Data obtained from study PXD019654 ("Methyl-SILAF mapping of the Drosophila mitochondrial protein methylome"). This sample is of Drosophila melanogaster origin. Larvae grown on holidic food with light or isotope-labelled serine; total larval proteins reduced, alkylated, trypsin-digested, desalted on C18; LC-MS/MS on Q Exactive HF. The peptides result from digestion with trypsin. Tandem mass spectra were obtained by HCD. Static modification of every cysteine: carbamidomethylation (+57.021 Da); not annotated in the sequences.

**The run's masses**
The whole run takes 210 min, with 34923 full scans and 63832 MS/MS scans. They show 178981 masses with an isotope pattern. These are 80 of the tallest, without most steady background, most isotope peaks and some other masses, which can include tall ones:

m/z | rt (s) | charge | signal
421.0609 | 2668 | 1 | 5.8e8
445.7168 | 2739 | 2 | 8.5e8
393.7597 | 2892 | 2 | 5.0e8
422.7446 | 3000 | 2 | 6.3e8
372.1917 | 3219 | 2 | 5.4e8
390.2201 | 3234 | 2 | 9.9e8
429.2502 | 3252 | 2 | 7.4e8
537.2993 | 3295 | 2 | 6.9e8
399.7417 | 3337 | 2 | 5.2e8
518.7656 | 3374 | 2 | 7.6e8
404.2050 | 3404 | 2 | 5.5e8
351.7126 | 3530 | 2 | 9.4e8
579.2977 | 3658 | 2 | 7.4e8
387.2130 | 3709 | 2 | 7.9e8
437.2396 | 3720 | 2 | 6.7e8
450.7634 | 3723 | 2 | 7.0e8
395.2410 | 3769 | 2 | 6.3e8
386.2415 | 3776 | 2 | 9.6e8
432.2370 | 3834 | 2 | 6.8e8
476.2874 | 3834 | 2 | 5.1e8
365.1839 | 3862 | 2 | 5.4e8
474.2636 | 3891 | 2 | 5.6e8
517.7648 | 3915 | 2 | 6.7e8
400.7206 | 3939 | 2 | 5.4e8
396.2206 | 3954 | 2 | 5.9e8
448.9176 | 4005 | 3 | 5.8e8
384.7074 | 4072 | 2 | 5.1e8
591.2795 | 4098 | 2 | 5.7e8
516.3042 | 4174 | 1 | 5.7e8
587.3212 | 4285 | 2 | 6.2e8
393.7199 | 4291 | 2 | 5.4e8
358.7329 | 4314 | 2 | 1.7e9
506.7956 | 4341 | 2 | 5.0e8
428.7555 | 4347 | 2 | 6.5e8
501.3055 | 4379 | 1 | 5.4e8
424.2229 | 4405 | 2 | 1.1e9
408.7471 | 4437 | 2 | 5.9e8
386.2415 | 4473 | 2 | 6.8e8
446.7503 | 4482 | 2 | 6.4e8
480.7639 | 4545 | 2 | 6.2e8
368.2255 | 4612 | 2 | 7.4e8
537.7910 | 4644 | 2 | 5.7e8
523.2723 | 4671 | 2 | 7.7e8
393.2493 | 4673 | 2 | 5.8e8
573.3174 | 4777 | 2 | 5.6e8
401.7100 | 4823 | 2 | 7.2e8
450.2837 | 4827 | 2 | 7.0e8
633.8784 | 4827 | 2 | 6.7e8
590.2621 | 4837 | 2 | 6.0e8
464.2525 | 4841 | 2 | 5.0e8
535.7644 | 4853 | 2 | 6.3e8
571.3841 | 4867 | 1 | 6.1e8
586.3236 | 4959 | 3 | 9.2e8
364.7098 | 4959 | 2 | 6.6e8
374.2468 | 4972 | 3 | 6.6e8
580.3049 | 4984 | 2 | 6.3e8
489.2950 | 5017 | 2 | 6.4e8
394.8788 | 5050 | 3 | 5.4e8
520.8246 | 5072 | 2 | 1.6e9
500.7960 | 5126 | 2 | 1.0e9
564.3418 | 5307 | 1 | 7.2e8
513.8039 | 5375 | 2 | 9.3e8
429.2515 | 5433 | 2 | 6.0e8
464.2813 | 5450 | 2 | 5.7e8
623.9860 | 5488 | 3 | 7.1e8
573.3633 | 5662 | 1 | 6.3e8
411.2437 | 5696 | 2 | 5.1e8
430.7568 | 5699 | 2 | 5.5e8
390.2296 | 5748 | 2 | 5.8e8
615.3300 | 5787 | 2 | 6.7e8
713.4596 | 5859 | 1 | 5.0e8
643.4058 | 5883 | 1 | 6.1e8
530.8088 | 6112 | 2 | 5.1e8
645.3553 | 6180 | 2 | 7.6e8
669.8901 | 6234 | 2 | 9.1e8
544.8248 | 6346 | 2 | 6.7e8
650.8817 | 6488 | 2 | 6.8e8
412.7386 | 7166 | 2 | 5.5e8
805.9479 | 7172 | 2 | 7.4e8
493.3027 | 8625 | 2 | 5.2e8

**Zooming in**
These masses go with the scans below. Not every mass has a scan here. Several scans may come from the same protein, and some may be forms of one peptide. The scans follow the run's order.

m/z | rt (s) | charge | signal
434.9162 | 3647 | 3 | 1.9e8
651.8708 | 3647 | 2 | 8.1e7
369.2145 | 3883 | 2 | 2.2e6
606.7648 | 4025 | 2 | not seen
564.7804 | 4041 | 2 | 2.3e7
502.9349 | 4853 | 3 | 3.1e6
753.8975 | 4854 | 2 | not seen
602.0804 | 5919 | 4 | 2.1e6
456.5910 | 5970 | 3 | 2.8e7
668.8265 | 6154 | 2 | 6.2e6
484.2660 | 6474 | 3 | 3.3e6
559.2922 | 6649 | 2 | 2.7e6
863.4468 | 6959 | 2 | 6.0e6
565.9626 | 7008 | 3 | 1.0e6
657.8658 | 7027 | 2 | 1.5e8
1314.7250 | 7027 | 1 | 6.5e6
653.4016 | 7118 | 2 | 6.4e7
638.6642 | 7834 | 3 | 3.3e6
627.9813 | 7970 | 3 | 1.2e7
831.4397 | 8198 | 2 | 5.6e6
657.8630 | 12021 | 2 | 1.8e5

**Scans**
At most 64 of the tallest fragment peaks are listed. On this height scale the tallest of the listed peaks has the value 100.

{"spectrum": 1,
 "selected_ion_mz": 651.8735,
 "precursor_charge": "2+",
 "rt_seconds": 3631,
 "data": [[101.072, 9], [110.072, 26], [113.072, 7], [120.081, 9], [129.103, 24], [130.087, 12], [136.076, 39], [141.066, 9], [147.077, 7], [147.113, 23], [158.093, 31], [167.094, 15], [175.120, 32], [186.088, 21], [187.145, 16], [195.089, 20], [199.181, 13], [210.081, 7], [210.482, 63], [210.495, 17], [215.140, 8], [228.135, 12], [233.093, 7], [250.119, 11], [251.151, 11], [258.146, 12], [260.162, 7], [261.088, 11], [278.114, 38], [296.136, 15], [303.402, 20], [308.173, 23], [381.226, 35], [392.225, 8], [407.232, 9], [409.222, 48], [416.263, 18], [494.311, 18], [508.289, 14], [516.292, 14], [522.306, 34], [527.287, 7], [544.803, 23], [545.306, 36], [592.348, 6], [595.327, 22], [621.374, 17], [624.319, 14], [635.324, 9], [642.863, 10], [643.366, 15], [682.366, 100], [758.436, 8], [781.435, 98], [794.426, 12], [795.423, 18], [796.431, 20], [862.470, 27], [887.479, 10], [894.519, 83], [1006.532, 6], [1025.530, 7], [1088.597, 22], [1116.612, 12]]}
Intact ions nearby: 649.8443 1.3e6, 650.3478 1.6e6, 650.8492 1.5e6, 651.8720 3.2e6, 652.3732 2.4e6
Peak annotations:
| m/z | ion |
|---|---|
| 101.072 | Q immonium |
| 110.072 | H immonium |
| 158.093 | y1-NH3 |
| 167.094 | internal GH-CO |
| 175.120 | y1 |
| 187.145 | a2 |
| 195.089 | internal GH |
| 215.140 | b2 |
| 251.151 | internal HL |
| 296.136 | internal TGH |
| 308.173 | internal GHL |
| 381.226 | a4 |
| 409.222 | b4 |
| 416.263 | y3 |
| 494.311 | a5 |
| 516.292 | y8++ |
| 522.306 | b5 |
| 544.803 | y9++ |
| 545.306 | y4 |
| 595.327 | y10++ |
| 621.374 | b6 |
| 642.863 | parent-H2O++ |
| 643.366 | parent-H2O++ iso1 |
| 682.366 | y5 |
| 758.436 | b7 |
| 781.435 | y6 |
| 887.479 | b8 |
| 894.519 | y7 |
| 1088.597 | y9 |
Peptide candidates:
1) ITGHLVHELQR (99%)

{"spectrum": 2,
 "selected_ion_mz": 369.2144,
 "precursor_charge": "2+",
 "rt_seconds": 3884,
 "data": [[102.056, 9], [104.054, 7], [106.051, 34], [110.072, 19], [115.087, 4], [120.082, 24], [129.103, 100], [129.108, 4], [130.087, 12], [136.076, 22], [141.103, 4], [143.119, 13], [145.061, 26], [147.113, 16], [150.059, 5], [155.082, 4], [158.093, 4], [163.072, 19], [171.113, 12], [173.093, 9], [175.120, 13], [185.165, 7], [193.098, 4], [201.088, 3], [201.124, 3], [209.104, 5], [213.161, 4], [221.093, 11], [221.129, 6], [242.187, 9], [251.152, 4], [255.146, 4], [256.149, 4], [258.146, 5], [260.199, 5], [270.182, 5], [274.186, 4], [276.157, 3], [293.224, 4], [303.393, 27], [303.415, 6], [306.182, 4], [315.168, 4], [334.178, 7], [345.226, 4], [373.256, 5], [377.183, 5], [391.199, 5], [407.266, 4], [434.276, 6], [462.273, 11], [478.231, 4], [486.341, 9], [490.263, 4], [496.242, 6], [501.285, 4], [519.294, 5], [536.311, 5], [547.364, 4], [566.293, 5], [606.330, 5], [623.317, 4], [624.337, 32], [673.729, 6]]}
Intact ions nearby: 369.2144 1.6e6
Peak annotations:
| m/z | ion |
|---|---|
| 106.051 | y1 |
| 136.076 | Y immonium |
| 145.061 | y2-H2O |
| 163.072 | y2 |
| 242.187 | b2 |
| 258.146 | y3-H2O |
| 276.157 | y3 |
| 315.168 | y4-H2O |
| 334.178 | internal YGI |
| 391.199 | internal YGIG |
| 434.276 | a4 |
| 462.273 | b4 |
| 478.231 | y5-H2O |
| 496.242 | y5 |
| 606.330 | y6-H2O |
| 624.337 | y6 |
Peptide candidates:
1) LKYGIGS (95%)

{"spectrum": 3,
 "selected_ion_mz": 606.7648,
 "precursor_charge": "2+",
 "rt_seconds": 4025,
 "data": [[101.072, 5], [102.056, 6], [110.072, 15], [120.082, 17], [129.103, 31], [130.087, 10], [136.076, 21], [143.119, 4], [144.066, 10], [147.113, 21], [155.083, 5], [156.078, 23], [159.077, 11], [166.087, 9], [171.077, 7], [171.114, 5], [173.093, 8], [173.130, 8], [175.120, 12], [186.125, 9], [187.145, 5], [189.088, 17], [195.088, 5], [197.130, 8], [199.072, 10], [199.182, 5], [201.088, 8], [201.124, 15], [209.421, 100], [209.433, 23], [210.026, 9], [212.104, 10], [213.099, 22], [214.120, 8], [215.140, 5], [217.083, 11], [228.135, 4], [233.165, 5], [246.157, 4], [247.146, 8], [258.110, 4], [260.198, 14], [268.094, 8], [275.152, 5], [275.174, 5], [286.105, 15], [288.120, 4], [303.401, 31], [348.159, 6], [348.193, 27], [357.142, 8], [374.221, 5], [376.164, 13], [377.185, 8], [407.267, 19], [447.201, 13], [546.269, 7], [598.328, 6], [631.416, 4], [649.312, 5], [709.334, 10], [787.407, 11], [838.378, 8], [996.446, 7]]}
Peak annotations:
| m/z | ion |
|---|---|
| 102.056 | E immonium |
| 110.072 | H immonium |
| 136.076 | Y immonium |
| 156.078 | y1 |
| 189.088 | a2 |
| 195.088 | y2-H2O |
| 199.072 | b2-H2O |
| 213.099 | y2 |
| 217.083 | b2 |
| 286.105 | b3-H2O |
| 288.120 | internal SAE |
| 357.142 | b4-H2O |
| 376.164 | y3 |
| 447.201 | y4 |
| 546.269 | y5 |
| 709.334 | y6 |
| 838.378 | y7 |
| 996.446 | y9 |
Peptide candidates:
1) DTSAEYVAYGH (99%)

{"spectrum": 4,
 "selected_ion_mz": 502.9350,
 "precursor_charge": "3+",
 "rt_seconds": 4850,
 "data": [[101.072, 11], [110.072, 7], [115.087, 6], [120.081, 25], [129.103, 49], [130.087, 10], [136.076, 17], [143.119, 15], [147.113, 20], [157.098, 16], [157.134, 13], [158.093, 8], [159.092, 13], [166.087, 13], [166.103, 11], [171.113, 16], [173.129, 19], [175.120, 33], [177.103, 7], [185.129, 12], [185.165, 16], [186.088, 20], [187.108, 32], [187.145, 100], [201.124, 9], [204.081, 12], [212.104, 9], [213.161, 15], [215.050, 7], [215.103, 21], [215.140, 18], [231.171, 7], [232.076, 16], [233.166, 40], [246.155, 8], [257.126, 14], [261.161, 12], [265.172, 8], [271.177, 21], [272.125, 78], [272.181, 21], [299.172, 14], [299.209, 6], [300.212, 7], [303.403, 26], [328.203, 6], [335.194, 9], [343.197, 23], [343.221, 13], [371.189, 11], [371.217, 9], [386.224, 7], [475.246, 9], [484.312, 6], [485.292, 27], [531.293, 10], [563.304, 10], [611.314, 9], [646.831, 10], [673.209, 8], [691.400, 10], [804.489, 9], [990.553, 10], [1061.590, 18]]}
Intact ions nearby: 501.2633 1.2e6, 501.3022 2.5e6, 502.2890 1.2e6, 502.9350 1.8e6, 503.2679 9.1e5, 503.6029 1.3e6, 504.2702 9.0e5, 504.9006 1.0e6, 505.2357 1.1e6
Peak annotations:
| m/z | ion |
|---|---|
| 129.103 | y1-H2O |
| 130.087 | y1-NH3 |
| 147.113 | y1 |
| 159.092 | y3-H2O++ |
| 187.145 | a2 |
| 215.140 | b2 |
| 335.194 | y3 |
| 531.293 | y10++ |
| 563.304 | y5 |
| 611.314 | y11++ |
| 646.831 | y12++ |
| 691.400 | y6 |
| 804.489 | y7 |
| 990.553 | y9 |
| 1061.590 | y10 |
Peptide candidates:
1) TLACADALKLDTSK (99%)

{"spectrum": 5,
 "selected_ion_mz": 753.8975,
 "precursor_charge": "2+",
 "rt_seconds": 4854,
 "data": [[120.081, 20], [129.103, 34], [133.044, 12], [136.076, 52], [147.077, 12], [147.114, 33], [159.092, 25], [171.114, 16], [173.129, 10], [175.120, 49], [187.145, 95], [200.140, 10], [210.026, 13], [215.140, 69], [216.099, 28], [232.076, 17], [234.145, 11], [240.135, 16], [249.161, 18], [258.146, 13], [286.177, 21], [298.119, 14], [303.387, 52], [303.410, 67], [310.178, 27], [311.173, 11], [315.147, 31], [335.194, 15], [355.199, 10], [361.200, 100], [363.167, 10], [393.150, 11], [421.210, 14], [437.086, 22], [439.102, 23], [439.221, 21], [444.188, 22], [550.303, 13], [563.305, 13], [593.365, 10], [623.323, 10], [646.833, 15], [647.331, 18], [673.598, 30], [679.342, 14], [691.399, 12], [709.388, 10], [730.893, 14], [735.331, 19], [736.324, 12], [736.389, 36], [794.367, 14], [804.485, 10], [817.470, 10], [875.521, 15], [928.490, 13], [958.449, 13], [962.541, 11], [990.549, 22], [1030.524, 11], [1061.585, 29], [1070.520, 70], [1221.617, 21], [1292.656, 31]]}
Same neutral mass as scan 4, at another charge and at about the same time. Recurring here: scan 4's y1, y3, y5, y6, y7, y9, y10 and y12++.
Peak annotations:
| m/z | ion |
|---|---|
| 129.103 | y1-H2O |
| 133.044 | C(cam) immonium |
| 147.114 | y1 |
| 187.145 | a2 |
| 215.140 | b2 |
| 234.145 | y2 |
| 286.177 | b3 |
| 335.194 | y3 |
| 563.305 | y5 |
| 646.833 | y12++ |
| 647.331 | y12++ iso1 |
| 691.399 | y6 |
| 804.485 | y7 |
| 875.521 | y8 |
| 990.549 | y9 |
| 1061.585 | y10 |
| 1221.617 | y11 |
| 1292.656 | y12 |
Peptide candidates:
1) TLACADALKLDTSK (99%)

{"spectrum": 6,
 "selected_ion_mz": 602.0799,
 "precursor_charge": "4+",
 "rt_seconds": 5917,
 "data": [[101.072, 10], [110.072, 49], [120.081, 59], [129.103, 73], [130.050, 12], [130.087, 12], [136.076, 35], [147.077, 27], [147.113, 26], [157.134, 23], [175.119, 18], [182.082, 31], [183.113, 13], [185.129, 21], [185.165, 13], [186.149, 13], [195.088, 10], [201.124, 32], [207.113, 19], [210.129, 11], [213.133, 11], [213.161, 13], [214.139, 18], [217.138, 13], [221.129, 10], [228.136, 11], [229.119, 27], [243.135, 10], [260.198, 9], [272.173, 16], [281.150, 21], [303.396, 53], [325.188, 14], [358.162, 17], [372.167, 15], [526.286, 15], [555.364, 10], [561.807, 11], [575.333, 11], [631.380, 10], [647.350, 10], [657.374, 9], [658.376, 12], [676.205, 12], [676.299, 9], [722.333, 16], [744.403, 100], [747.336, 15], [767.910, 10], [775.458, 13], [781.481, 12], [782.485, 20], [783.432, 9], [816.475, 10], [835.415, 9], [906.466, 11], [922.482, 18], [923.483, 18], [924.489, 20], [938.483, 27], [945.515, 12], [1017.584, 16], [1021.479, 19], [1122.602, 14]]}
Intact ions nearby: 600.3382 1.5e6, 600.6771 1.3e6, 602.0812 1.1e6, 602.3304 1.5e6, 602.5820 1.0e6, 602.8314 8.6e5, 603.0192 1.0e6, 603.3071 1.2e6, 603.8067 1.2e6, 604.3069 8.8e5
Peak annotations:
| m/z | ion |
|---|---|
| 110.072 | H immonium |
| 175.119 | y1 |
| 201.124 | a2 |
| 229.119 | b2 |
| 526.286 | y11++ |
| 561.807 | y12++ |
| 647.350 | y7 |
| 658.376 | b6 |
| 744.403 | y8 |
| 767.910 | y17++ |
| 938.483 | y10 |
| 1122.602 | y12 |
Peptide candidates:
1) LDTSKLNVNGGAIALGHPLGASGSR (90%)

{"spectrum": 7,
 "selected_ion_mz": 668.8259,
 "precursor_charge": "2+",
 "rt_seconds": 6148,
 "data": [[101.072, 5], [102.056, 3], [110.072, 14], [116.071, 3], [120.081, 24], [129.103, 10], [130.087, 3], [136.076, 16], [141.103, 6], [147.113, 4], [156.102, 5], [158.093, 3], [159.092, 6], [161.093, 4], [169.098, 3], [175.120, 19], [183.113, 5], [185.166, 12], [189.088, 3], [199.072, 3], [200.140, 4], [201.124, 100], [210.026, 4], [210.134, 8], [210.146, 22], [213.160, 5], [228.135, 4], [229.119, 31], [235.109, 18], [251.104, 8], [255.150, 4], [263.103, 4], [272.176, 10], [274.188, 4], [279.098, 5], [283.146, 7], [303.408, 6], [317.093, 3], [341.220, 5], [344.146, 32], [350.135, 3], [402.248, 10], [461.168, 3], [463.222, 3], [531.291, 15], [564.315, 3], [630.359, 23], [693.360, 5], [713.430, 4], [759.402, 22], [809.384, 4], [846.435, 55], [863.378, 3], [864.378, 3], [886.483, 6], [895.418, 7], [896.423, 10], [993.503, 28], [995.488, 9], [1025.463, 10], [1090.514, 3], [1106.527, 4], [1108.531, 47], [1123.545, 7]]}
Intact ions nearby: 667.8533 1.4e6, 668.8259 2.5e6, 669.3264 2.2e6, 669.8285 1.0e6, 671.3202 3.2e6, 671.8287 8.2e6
Peak annotations:
| m/z | ion |
|---|---|
| 101.072 | Q immonium |
| 102.056 | E immonium |
| 120.081 | F immonium |
| 158.093 | y1-NH3 |
| 175.120 | y1 |
| 200.140 | internal QV-CO |
| 201.124 | a2 |
| 228.135 | internal QV |
| 229.119 | b2 |
| 235.109 | internal FS |
| 263.103 | internal DF |
| 274.188 | y2 |
| 344.146 | b3 |
| 350.135 | internal DFS |
| 402.248 | y3 |
| 463.222 | internal IDFS |
| 531.291 | y4 |
| 630.359 | y5 |
| 759.402 | y6 |
| 846.435 | y7 |
| 993.503 | y8 |
| 1090.514 | y9-H2O |
| 1108.531 | y9 |
Peptide candidates:
1) DIDFSEVEQVR (99%)

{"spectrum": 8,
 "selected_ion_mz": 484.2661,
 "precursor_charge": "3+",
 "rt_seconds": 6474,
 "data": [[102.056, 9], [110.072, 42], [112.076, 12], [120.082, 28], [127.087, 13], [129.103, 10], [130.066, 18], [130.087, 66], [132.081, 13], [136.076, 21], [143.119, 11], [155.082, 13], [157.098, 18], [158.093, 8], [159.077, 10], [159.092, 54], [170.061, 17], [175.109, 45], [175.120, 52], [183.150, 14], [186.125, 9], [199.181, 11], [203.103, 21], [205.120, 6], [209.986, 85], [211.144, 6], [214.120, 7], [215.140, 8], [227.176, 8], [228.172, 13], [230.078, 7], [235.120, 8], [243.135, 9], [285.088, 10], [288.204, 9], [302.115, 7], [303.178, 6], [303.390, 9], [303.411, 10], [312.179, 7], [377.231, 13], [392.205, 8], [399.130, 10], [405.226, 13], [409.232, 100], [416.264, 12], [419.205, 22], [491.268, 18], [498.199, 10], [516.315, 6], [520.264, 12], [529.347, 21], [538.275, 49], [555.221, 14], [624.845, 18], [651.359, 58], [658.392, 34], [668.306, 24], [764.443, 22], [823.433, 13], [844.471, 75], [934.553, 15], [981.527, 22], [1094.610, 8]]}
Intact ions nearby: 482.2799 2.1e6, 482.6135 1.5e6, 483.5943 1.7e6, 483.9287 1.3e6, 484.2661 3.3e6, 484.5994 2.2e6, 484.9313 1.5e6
Peak annotations:
| m/z | ion |
|---|---|
| 102.056 | E immonium |
| 110.072 | H immonium |
| 158.093 | y1-NH3 |
| 159.092 | W immonium |
| 175.109 | a2 |
| 175.120 | y1 |
| 203.103 | b2 |
| 303.178 | y2 |
| 405.226 | internal GPLH |
| 416.264 | y3 |
| 491.268 | y7++ |
| 529.347 | y4 |
| 624.845 | y10++ |
| 658.392 | y5 |
| 844.471 | y6 |
| 981.527 | y7 |
| 1094.610 | y8 |
Peptide candidates:
1) TTGPLHWELLQR (99%)

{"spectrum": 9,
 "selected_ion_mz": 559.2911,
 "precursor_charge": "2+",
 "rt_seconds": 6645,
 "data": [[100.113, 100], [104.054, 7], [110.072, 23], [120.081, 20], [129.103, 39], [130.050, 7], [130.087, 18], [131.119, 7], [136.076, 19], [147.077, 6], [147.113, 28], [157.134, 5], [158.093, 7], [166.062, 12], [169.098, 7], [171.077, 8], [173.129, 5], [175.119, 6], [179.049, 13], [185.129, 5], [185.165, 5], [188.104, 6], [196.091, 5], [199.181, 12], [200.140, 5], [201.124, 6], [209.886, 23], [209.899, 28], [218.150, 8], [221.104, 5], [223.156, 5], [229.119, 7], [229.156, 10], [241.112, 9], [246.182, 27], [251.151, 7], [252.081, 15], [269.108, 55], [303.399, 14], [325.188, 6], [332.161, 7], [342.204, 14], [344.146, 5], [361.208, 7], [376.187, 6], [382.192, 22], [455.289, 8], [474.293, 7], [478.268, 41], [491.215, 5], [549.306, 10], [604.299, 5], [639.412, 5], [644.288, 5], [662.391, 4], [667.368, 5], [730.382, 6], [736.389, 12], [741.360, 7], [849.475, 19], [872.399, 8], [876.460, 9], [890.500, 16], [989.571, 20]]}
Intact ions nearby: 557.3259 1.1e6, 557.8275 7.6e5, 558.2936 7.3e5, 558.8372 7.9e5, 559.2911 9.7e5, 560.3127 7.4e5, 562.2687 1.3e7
Peak annotations:
| m/z | ion |
|---|---|
| 104.054 | M immonium |
| 110.072 | H immonium |
| 120.081 | F immonium |
| 129.103 | y1-H2O |
| 130.087 | y1-NH3 |
| 147.113 | y1 |
| 229.156 | y2-NH3 |
| 241.112 | a2 |
| 246.182 | y2 |
| 269.108 | b2 |
| 344.146 | internal DID |
| 361.208 | y3 |
| 376.187 | internal LFD |
| 382.192 | b3 |
| 474.293 | y4 |
| 491.215 | internal FDID |
| 644.288 | b5 |
| 736.389 | y6 |
| 849.475 | y7 |
| 872.399 | b7 |
Peptide candidates:
1) MHLFDIDVK (99%)

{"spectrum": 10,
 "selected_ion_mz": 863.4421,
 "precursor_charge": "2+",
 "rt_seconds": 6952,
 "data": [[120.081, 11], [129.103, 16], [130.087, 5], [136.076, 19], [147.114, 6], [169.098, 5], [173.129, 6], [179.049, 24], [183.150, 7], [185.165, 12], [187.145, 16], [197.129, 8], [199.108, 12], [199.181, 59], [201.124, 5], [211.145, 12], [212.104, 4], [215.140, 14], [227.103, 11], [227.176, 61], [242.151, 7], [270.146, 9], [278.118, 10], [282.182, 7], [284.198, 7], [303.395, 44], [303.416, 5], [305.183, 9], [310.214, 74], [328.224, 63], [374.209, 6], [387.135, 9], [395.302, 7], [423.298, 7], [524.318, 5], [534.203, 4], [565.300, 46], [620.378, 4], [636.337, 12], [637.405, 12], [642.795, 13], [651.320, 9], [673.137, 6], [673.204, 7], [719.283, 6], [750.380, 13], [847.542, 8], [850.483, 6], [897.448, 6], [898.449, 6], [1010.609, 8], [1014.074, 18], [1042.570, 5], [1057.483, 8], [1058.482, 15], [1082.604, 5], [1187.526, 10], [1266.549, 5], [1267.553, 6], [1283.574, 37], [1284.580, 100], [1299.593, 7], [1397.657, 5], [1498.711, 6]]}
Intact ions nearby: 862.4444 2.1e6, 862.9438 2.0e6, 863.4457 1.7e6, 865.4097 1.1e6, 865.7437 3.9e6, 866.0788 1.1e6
Peak annotations:
| m/z | ion |
|---|---|
| 120.081 | F immonium |
| 129.103 | y1-H2O |
| 130.087 | y1-NH3 |
| 136.076 | Y immonium |
| 147.114 | y1 |
| 169.098 | internal AP |
| 183.150 | internal LP-CO |
| 187.145 | internal IT-CO |
| 197.129 | internal IT-H2O |
| 199.108 | internal PE-CO |
| 199.181 | a2 |
| 211.145 | internal LP |
| 215.140 | internal IT |
| 227.103 | internal PE |
| 227.176 | b2 |
| 305.183 | y3 |
| 310.214 | b3-H2O |
| 328.224 | b3 |
| 387.135 | internal PEC |
| 423.298 | b4-H2O |
| 534.203 | internal PECF |
| 565.300 | y5 |
| 636.337 | y6 |
| 719.283 | internal PECFNA |
| 750.380 | y7 |
| 897.448 | y8 |
| 898.449 | y8 iso1 |
| 1057.483 | y9 |
| 1058.482 | y9 iso1 |
| 1266.549 | y11-NH3 |
| 1267.553 | y11-NH3 iso1 |
| 1283.574 | y11 |
| 1284.580 | y11 iso1 |
Peptide candidates:
1) LITLPECFNAPYGTK at M+2 (75%)
2) LITLPECFN(+0.98)APYGTK at M+1 (15%)
Deamidation and a 13C precursor both add about 1 Da.

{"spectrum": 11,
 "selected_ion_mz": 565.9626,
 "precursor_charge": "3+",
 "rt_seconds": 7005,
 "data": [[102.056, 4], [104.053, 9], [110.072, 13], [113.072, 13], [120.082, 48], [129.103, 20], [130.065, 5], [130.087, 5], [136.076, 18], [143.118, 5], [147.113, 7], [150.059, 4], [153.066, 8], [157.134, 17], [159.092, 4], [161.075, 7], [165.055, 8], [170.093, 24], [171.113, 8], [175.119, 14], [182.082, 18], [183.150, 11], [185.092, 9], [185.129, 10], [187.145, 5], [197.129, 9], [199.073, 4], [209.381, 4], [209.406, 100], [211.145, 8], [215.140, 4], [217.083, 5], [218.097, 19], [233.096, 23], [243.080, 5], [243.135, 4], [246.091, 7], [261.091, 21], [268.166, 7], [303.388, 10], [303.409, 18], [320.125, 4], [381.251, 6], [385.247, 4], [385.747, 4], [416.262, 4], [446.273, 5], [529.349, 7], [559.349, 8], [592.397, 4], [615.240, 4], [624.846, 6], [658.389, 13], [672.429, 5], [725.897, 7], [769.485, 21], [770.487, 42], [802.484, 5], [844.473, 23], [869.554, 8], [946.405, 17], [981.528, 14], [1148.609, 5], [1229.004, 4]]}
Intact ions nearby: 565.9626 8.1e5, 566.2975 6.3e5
Relative to scan 8, this peptide measures about 245.09 Da heavier. Shared peaks include that scan's y1, y3, y4, y5, y6, y7 and y10++.
Peak annotations:
| m/z | ion |
|---|---|
| 102.056 | E immonium |
| 104.053 | M immonium |
| 110.072 | H immonium |
| 159.092 | W immonium |
| 175.119 | y1 |
| 218.097 | a2 |
| 246.091 | b2 |
| 416.262 | y3 |
| 529.349 | y4 |
| 624.846 | y10++ |
| 658.389 | y5 |
| 725.897 | y12++ |
| 844.473 | y6 |
| 981.528 | y7 |
Peptide candidates:
1) NMTTGPLHWELLQR (99%)

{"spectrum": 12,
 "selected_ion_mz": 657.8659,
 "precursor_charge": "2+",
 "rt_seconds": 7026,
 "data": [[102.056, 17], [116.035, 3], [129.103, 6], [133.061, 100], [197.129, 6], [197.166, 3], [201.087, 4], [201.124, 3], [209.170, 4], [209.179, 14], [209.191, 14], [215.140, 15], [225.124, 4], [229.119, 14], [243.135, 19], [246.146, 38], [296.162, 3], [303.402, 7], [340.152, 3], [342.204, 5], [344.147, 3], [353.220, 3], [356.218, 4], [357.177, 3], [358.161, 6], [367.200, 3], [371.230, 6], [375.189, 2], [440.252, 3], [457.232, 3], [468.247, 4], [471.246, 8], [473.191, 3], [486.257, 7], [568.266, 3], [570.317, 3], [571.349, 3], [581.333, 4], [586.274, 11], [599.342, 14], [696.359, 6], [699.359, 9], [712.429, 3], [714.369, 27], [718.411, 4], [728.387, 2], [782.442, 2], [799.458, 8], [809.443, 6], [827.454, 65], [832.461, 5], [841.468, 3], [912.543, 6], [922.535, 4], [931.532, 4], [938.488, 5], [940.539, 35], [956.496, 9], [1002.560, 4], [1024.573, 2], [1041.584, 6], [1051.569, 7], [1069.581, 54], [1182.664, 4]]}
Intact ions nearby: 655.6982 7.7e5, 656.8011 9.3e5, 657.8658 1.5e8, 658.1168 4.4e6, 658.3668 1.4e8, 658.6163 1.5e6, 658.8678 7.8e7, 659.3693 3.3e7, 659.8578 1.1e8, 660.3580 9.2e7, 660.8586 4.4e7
Peak annotations:
| m/z | ion |
|---|---|
| 102.056 | E immonium |
| 116.035 | y1-NH3 |
| 133.061 | y1 |
| 215.140 | internal LE-CO |
| 225.124 | internal LE-H2O |
| 229.119 | y2-NH3 |
| 243.135 | internal LE |
| 246.146 | y2 |
| 342.204 | internal IDL |
| 344.147 | internal DID |
| 353.220 | b3-H2O |
| 356.218 | internal LIE |
| 357.177 | y3-H2O |
| 358.161 | y3-NH3 |
| 371.230 | b3 |
| 375.189 | y3 |
| 457.232 | internal DIDL |
| 468.247 | b4-H2O |
| 471.246 | y4-NH3 |
| 473.191 | internal EDID |
| 486.257 | b4 |
| 571.349 | a5 |
| 581.333 | b5-H2O |
| 599.342 | b5 |
| 696.359 | b6-H2O |
| 699.359 | y6-NH3 |
| 714.369 | b6 |
| 799.458 | a7 |
| 809.443 | b7-H2O |
| 827.454 | b7 |
| 912.543 | a8 |
| 922.535 | b8-H2O |
| 940.539 | b8 |
| 1041.584 | a9 |
| 1051.569 | b9-H2O |
| 1069.581 | b9 |
| 1182.664 | b10 |
Peptide candidates:
1) KLEDIDLIEIN (99%)

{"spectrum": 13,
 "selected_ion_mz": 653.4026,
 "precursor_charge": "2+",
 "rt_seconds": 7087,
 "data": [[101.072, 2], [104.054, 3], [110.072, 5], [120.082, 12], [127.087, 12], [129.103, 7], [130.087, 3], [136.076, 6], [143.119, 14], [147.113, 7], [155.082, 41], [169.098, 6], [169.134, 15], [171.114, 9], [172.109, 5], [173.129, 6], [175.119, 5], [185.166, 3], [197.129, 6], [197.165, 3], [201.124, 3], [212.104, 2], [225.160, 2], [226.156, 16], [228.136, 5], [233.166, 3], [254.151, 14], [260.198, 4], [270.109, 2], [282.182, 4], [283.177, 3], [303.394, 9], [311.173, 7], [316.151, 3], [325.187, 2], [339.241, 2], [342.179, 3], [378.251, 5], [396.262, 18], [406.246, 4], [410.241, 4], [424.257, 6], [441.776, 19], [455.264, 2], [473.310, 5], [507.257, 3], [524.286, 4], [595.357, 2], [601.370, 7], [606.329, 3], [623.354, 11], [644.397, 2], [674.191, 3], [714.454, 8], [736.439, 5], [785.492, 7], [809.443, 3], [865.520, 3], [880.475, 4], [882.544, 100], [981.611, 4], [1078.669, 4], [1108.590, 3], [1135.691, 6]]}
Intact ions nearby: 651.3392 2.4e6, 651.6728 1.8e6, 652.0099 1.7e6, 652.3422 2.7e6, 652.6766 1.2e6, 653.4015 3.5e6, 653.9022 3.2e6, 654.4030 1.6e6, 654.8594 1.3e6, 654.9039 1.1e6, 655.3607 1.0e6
Peak annotations:
| m/z | ion |
|---|---|
| 101.072 | Q immonium |
| 127.087 | internal GP-CO |
| 129.103 | y1-H2O |
| 130.087 | y1-NH3 |
| 143.119 | a2 |
| 147.113 | y1 |
| 155.082 | internal GP |
| 169.098 | internal PA |
| 169.134 | internal PV-CO |
| 171.114 | b2 |
| 197.129 | internal PV |
| 228.136 | b3 |
| 254.151 | internal GPV |
| 260.198 | y2 |
| 282.182 | internal PAI |
| 325.187 | b4 |
| 342.179 | internal QNV |
| 396.262 | a5 |
| 406.246 | b5-H2O |
| 410.241 | internal PAIQ |
| 424.257 | b5 |
| 441.776 | y8++ |
| 455.264 | internal IQNV |
| 473.310 | y4 |
| 524.286 | internal PAIQN |
| 601.370 | y5 |
| 623.354 | internal PAIQNV |
| 644.397 | parent-H2O++ |
| 714.454 | y6 |
| 785.492 | y7 |
| 865.520 | y8-NH3 |
| 882.544 | y8 |
| 981.611 | y9 |
| 1078.669 | y10 |
| 1135.691 | y11 |
Peptide candidates:
1) GIGPVPAIQNVLK (99%)

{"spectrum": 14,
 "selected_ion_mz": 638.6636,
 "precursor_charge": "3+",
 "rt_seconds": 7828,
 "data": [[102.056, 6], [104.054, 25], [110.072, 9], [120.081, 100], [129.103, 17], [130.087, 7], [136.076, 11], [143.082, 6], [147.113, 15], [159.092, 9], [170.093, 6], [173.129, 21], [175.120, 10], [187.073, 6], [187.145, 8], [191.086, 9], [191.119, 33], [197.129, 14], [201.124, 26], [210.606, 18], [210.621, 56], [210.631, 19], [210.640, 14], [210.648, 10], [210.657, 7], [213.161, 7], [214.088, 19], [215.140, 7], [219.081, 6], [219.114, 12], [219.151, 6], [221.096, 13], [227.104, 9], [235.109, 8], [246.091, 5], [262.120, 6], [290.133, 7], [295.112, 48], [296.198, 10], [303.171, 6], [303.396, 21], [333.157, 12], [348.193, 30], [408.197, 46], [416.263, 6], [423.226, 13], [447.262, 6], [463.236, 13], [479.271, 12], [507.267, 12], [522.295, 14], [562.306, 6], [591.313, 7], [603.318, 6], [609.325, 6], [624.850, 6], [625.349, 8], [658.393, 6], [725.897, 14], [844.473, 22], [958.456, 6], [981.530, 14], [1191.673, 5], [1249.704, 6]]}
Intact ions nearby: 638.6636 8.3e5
Against scan 11, the neutral mass is about 218.10 Da heavier. Shared peaks include scan 11's y1, y3, y5, y6, y7, y10++ and y12++.
Peak annotations:
| m/z | ion |
|---|---|
| 102.056 | E immonium |
| 104.054 | M immonium |
| 110.072 | H immonium |
| 120.081 | F immonium |
| 159.092 | W immonium |
| 175.120 | y1 |
| 191.119 | a2 |
| 219.114 | b2 |
| 333.157 | b3 |
| 416.263 | y3 |
| 624.850 | y10++ |
| 625.349 | y10++ iso1 |
| 658.393 | y5 |
| 725.897 | y12++ |
| 844.473 | y6 |
| 981.530 | y7 |
| 1191.673 | y9 |
Peptide candidates:
1) AFNMTTGPLHWELLQR (99%)

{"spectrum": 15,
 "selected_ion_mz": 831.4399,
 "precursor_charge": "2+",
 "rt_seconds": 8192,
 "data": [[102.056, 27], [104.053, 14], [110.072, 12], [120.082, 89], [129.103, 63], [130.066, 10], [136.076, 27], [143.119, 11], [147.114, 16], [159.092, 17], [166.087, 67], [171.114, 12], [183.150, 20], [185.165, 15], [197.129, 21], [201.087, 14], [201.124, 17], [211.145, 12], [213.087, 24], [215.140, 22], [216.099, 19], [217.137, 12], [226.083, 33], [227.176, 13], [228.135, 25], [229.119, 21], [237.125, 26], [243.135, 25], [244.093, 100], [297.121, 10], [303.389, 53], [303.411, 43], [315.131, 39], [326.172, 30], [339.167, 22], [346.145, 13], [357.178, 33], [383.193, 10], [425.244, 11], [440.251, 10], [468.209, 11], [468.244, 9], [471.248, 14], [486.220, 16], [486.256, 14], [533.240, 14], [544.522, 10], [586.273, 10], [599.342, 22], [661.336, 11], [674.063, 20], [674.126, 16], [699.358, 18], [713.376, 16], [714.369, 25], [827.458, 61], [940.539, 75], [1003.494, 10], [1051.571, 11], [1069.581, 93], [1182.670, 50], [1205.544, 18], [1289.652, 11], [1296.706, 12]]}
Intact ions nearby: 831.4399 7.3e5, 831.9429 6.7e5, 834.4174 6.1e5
Compared with scan 12, the neutral mass is about 347.15 Da heavier. Recurring here: scan 12's b4, b5, b6, b7, b8, b9 and b10.
Peak annotations:
| m/z | ion |
|---|---|
| 102.056 | E immonium |
| 120.082 | F immonium |
| 166.087 | y1 |
| 237.125 | y2 |
| 297.121 | internal NEA-H2O |
| 315.131 | internal NEA |
| 339.167 | internal EIN-H2O |
| 357.178 | internal EIN |
| 468.244 | b4-H2O |
| 471.248 | internal LEDI |
| 486.220 | internal EINE |
| 486.256 | b4 |
| 599.342 | b5 |
| 713.376 | b12++ |
| 714.369 | b6 |
| 827.458 | b7 |
| 940.539 | b8 |
| 1051.571 | b9-H2O |
| 1069.581 | b9 |
| 1182.670 | b10 |
| 1296.706 | b11 |
Peptide candidates:
1) KLEDIDLIEINEAF (99%)

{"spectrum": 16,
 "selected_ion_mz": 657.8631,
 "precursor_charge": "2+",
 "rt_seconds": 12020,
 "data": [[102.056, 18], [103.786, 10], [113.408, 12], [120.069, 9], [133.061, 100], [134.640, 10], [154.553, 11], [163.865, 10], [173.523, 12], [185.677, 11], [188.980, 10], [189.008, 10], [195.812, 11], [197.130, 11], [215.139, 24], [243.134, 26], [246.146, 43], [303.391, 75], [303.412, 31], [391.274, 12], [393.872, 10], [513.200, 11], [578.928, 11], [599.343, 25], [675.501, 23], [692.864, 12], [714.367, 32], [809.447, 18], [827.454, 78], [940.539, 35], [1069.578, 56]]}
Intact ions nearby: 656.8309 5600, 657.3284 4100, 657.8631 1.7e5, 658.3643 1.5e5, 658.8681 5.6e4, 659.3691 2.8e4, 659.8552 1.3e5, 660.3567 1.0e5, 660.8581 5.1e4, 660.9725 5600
Same precursor as scan 12, but 83 min later. Shared peaks include scan 12's b5, b6, b7, b8, b9, y1 and y2.
Peak annotations:
| m/z | ion |
|---|---|
| 102.056 | E immonium |
| 133.061 | y1 |
| 215.139 | internal LE-CO |
| 243.134 | internal LE |
| 246.146 | y2 |
| 599.343 | b5 |
| 714.367 | b6 |
| 809.447 | b7-H2O |
| 827.454 | b7 |
| 940.539 | b8 |
| 1069.578 | b9 |
Peptide candidates:
1) KLEDIDLIEIN (99%)

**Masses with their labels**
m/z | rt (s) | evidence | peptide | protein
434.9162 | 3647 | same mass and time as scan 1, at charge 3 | ITGHLVHELQR | Acaa
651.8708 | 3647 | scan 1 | ITGHLVHELQR | Acaa
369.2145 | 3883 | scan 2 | LKYGIGS | Acaa
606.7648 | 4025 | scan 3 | DTSAEYVAYGH | omega-amidase (Q9VHE4)
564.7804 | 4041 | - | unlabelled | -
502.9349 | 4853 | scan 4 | TLACADALKLDTSK | Acaa
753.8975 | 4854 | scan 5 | TLACADALKLDTSK | Acaa
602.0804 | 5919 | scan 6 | LDTSKLNVNGGAIALGHPLGASGSR | Acaa
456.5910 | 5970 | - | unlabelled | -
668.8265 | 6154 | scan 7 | DIDFSEVEQVR | omega-amidase (Q9VHE4)
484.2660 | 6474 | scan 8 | TTGPLHWELLQR | omega-amidase (Q9VHE4)
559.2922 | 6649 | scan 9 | MHLFDIDVK | omega-amidase (Q9VHE4)
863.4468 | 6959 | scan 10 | LITLPECFNAPYGTK at M+2 (uncertain) | omega-amidase (Q9VHE4)
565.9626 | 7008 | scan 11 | NMTTGPLHWELLQR | omega-amidase (Q9VHE4)
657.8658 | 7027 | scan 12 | KLEDIDLIEIN | Acaa
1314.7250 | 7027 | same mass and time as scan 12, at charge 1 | KLEDIDLIEIN | Acaa
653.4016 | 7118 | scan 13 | GIGPVPAIQNVLK | Acaa
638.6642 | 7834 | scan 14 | AFNMTTGPLHWELLQR | omega-amidase (Q9VHE4)
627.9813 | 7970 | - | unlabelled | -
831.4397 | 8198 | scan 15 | KLEDIDLIEINEAF | Acaa
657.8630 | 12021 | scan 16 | KLEDIDLIEIN | Acaa

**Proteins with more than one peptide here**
- Scans 1, 2, 4, 5, 6, 12, 13, 15 and 16: 7 peptides of HL08109p (Acaa, Q9VL70). These scans cover residues 295-307, 312-325, 329-373 and 376-382 of its 398 residues.
- Scans 3, 7, 8, 9, 10, 11 and 14: 7 peptides of omega-amidase (Dmel\CG8132, Q9VHE4). These scans cover residues 43-57, 120-128, 185-200, 218-228 and 252-262 of its 283 residues.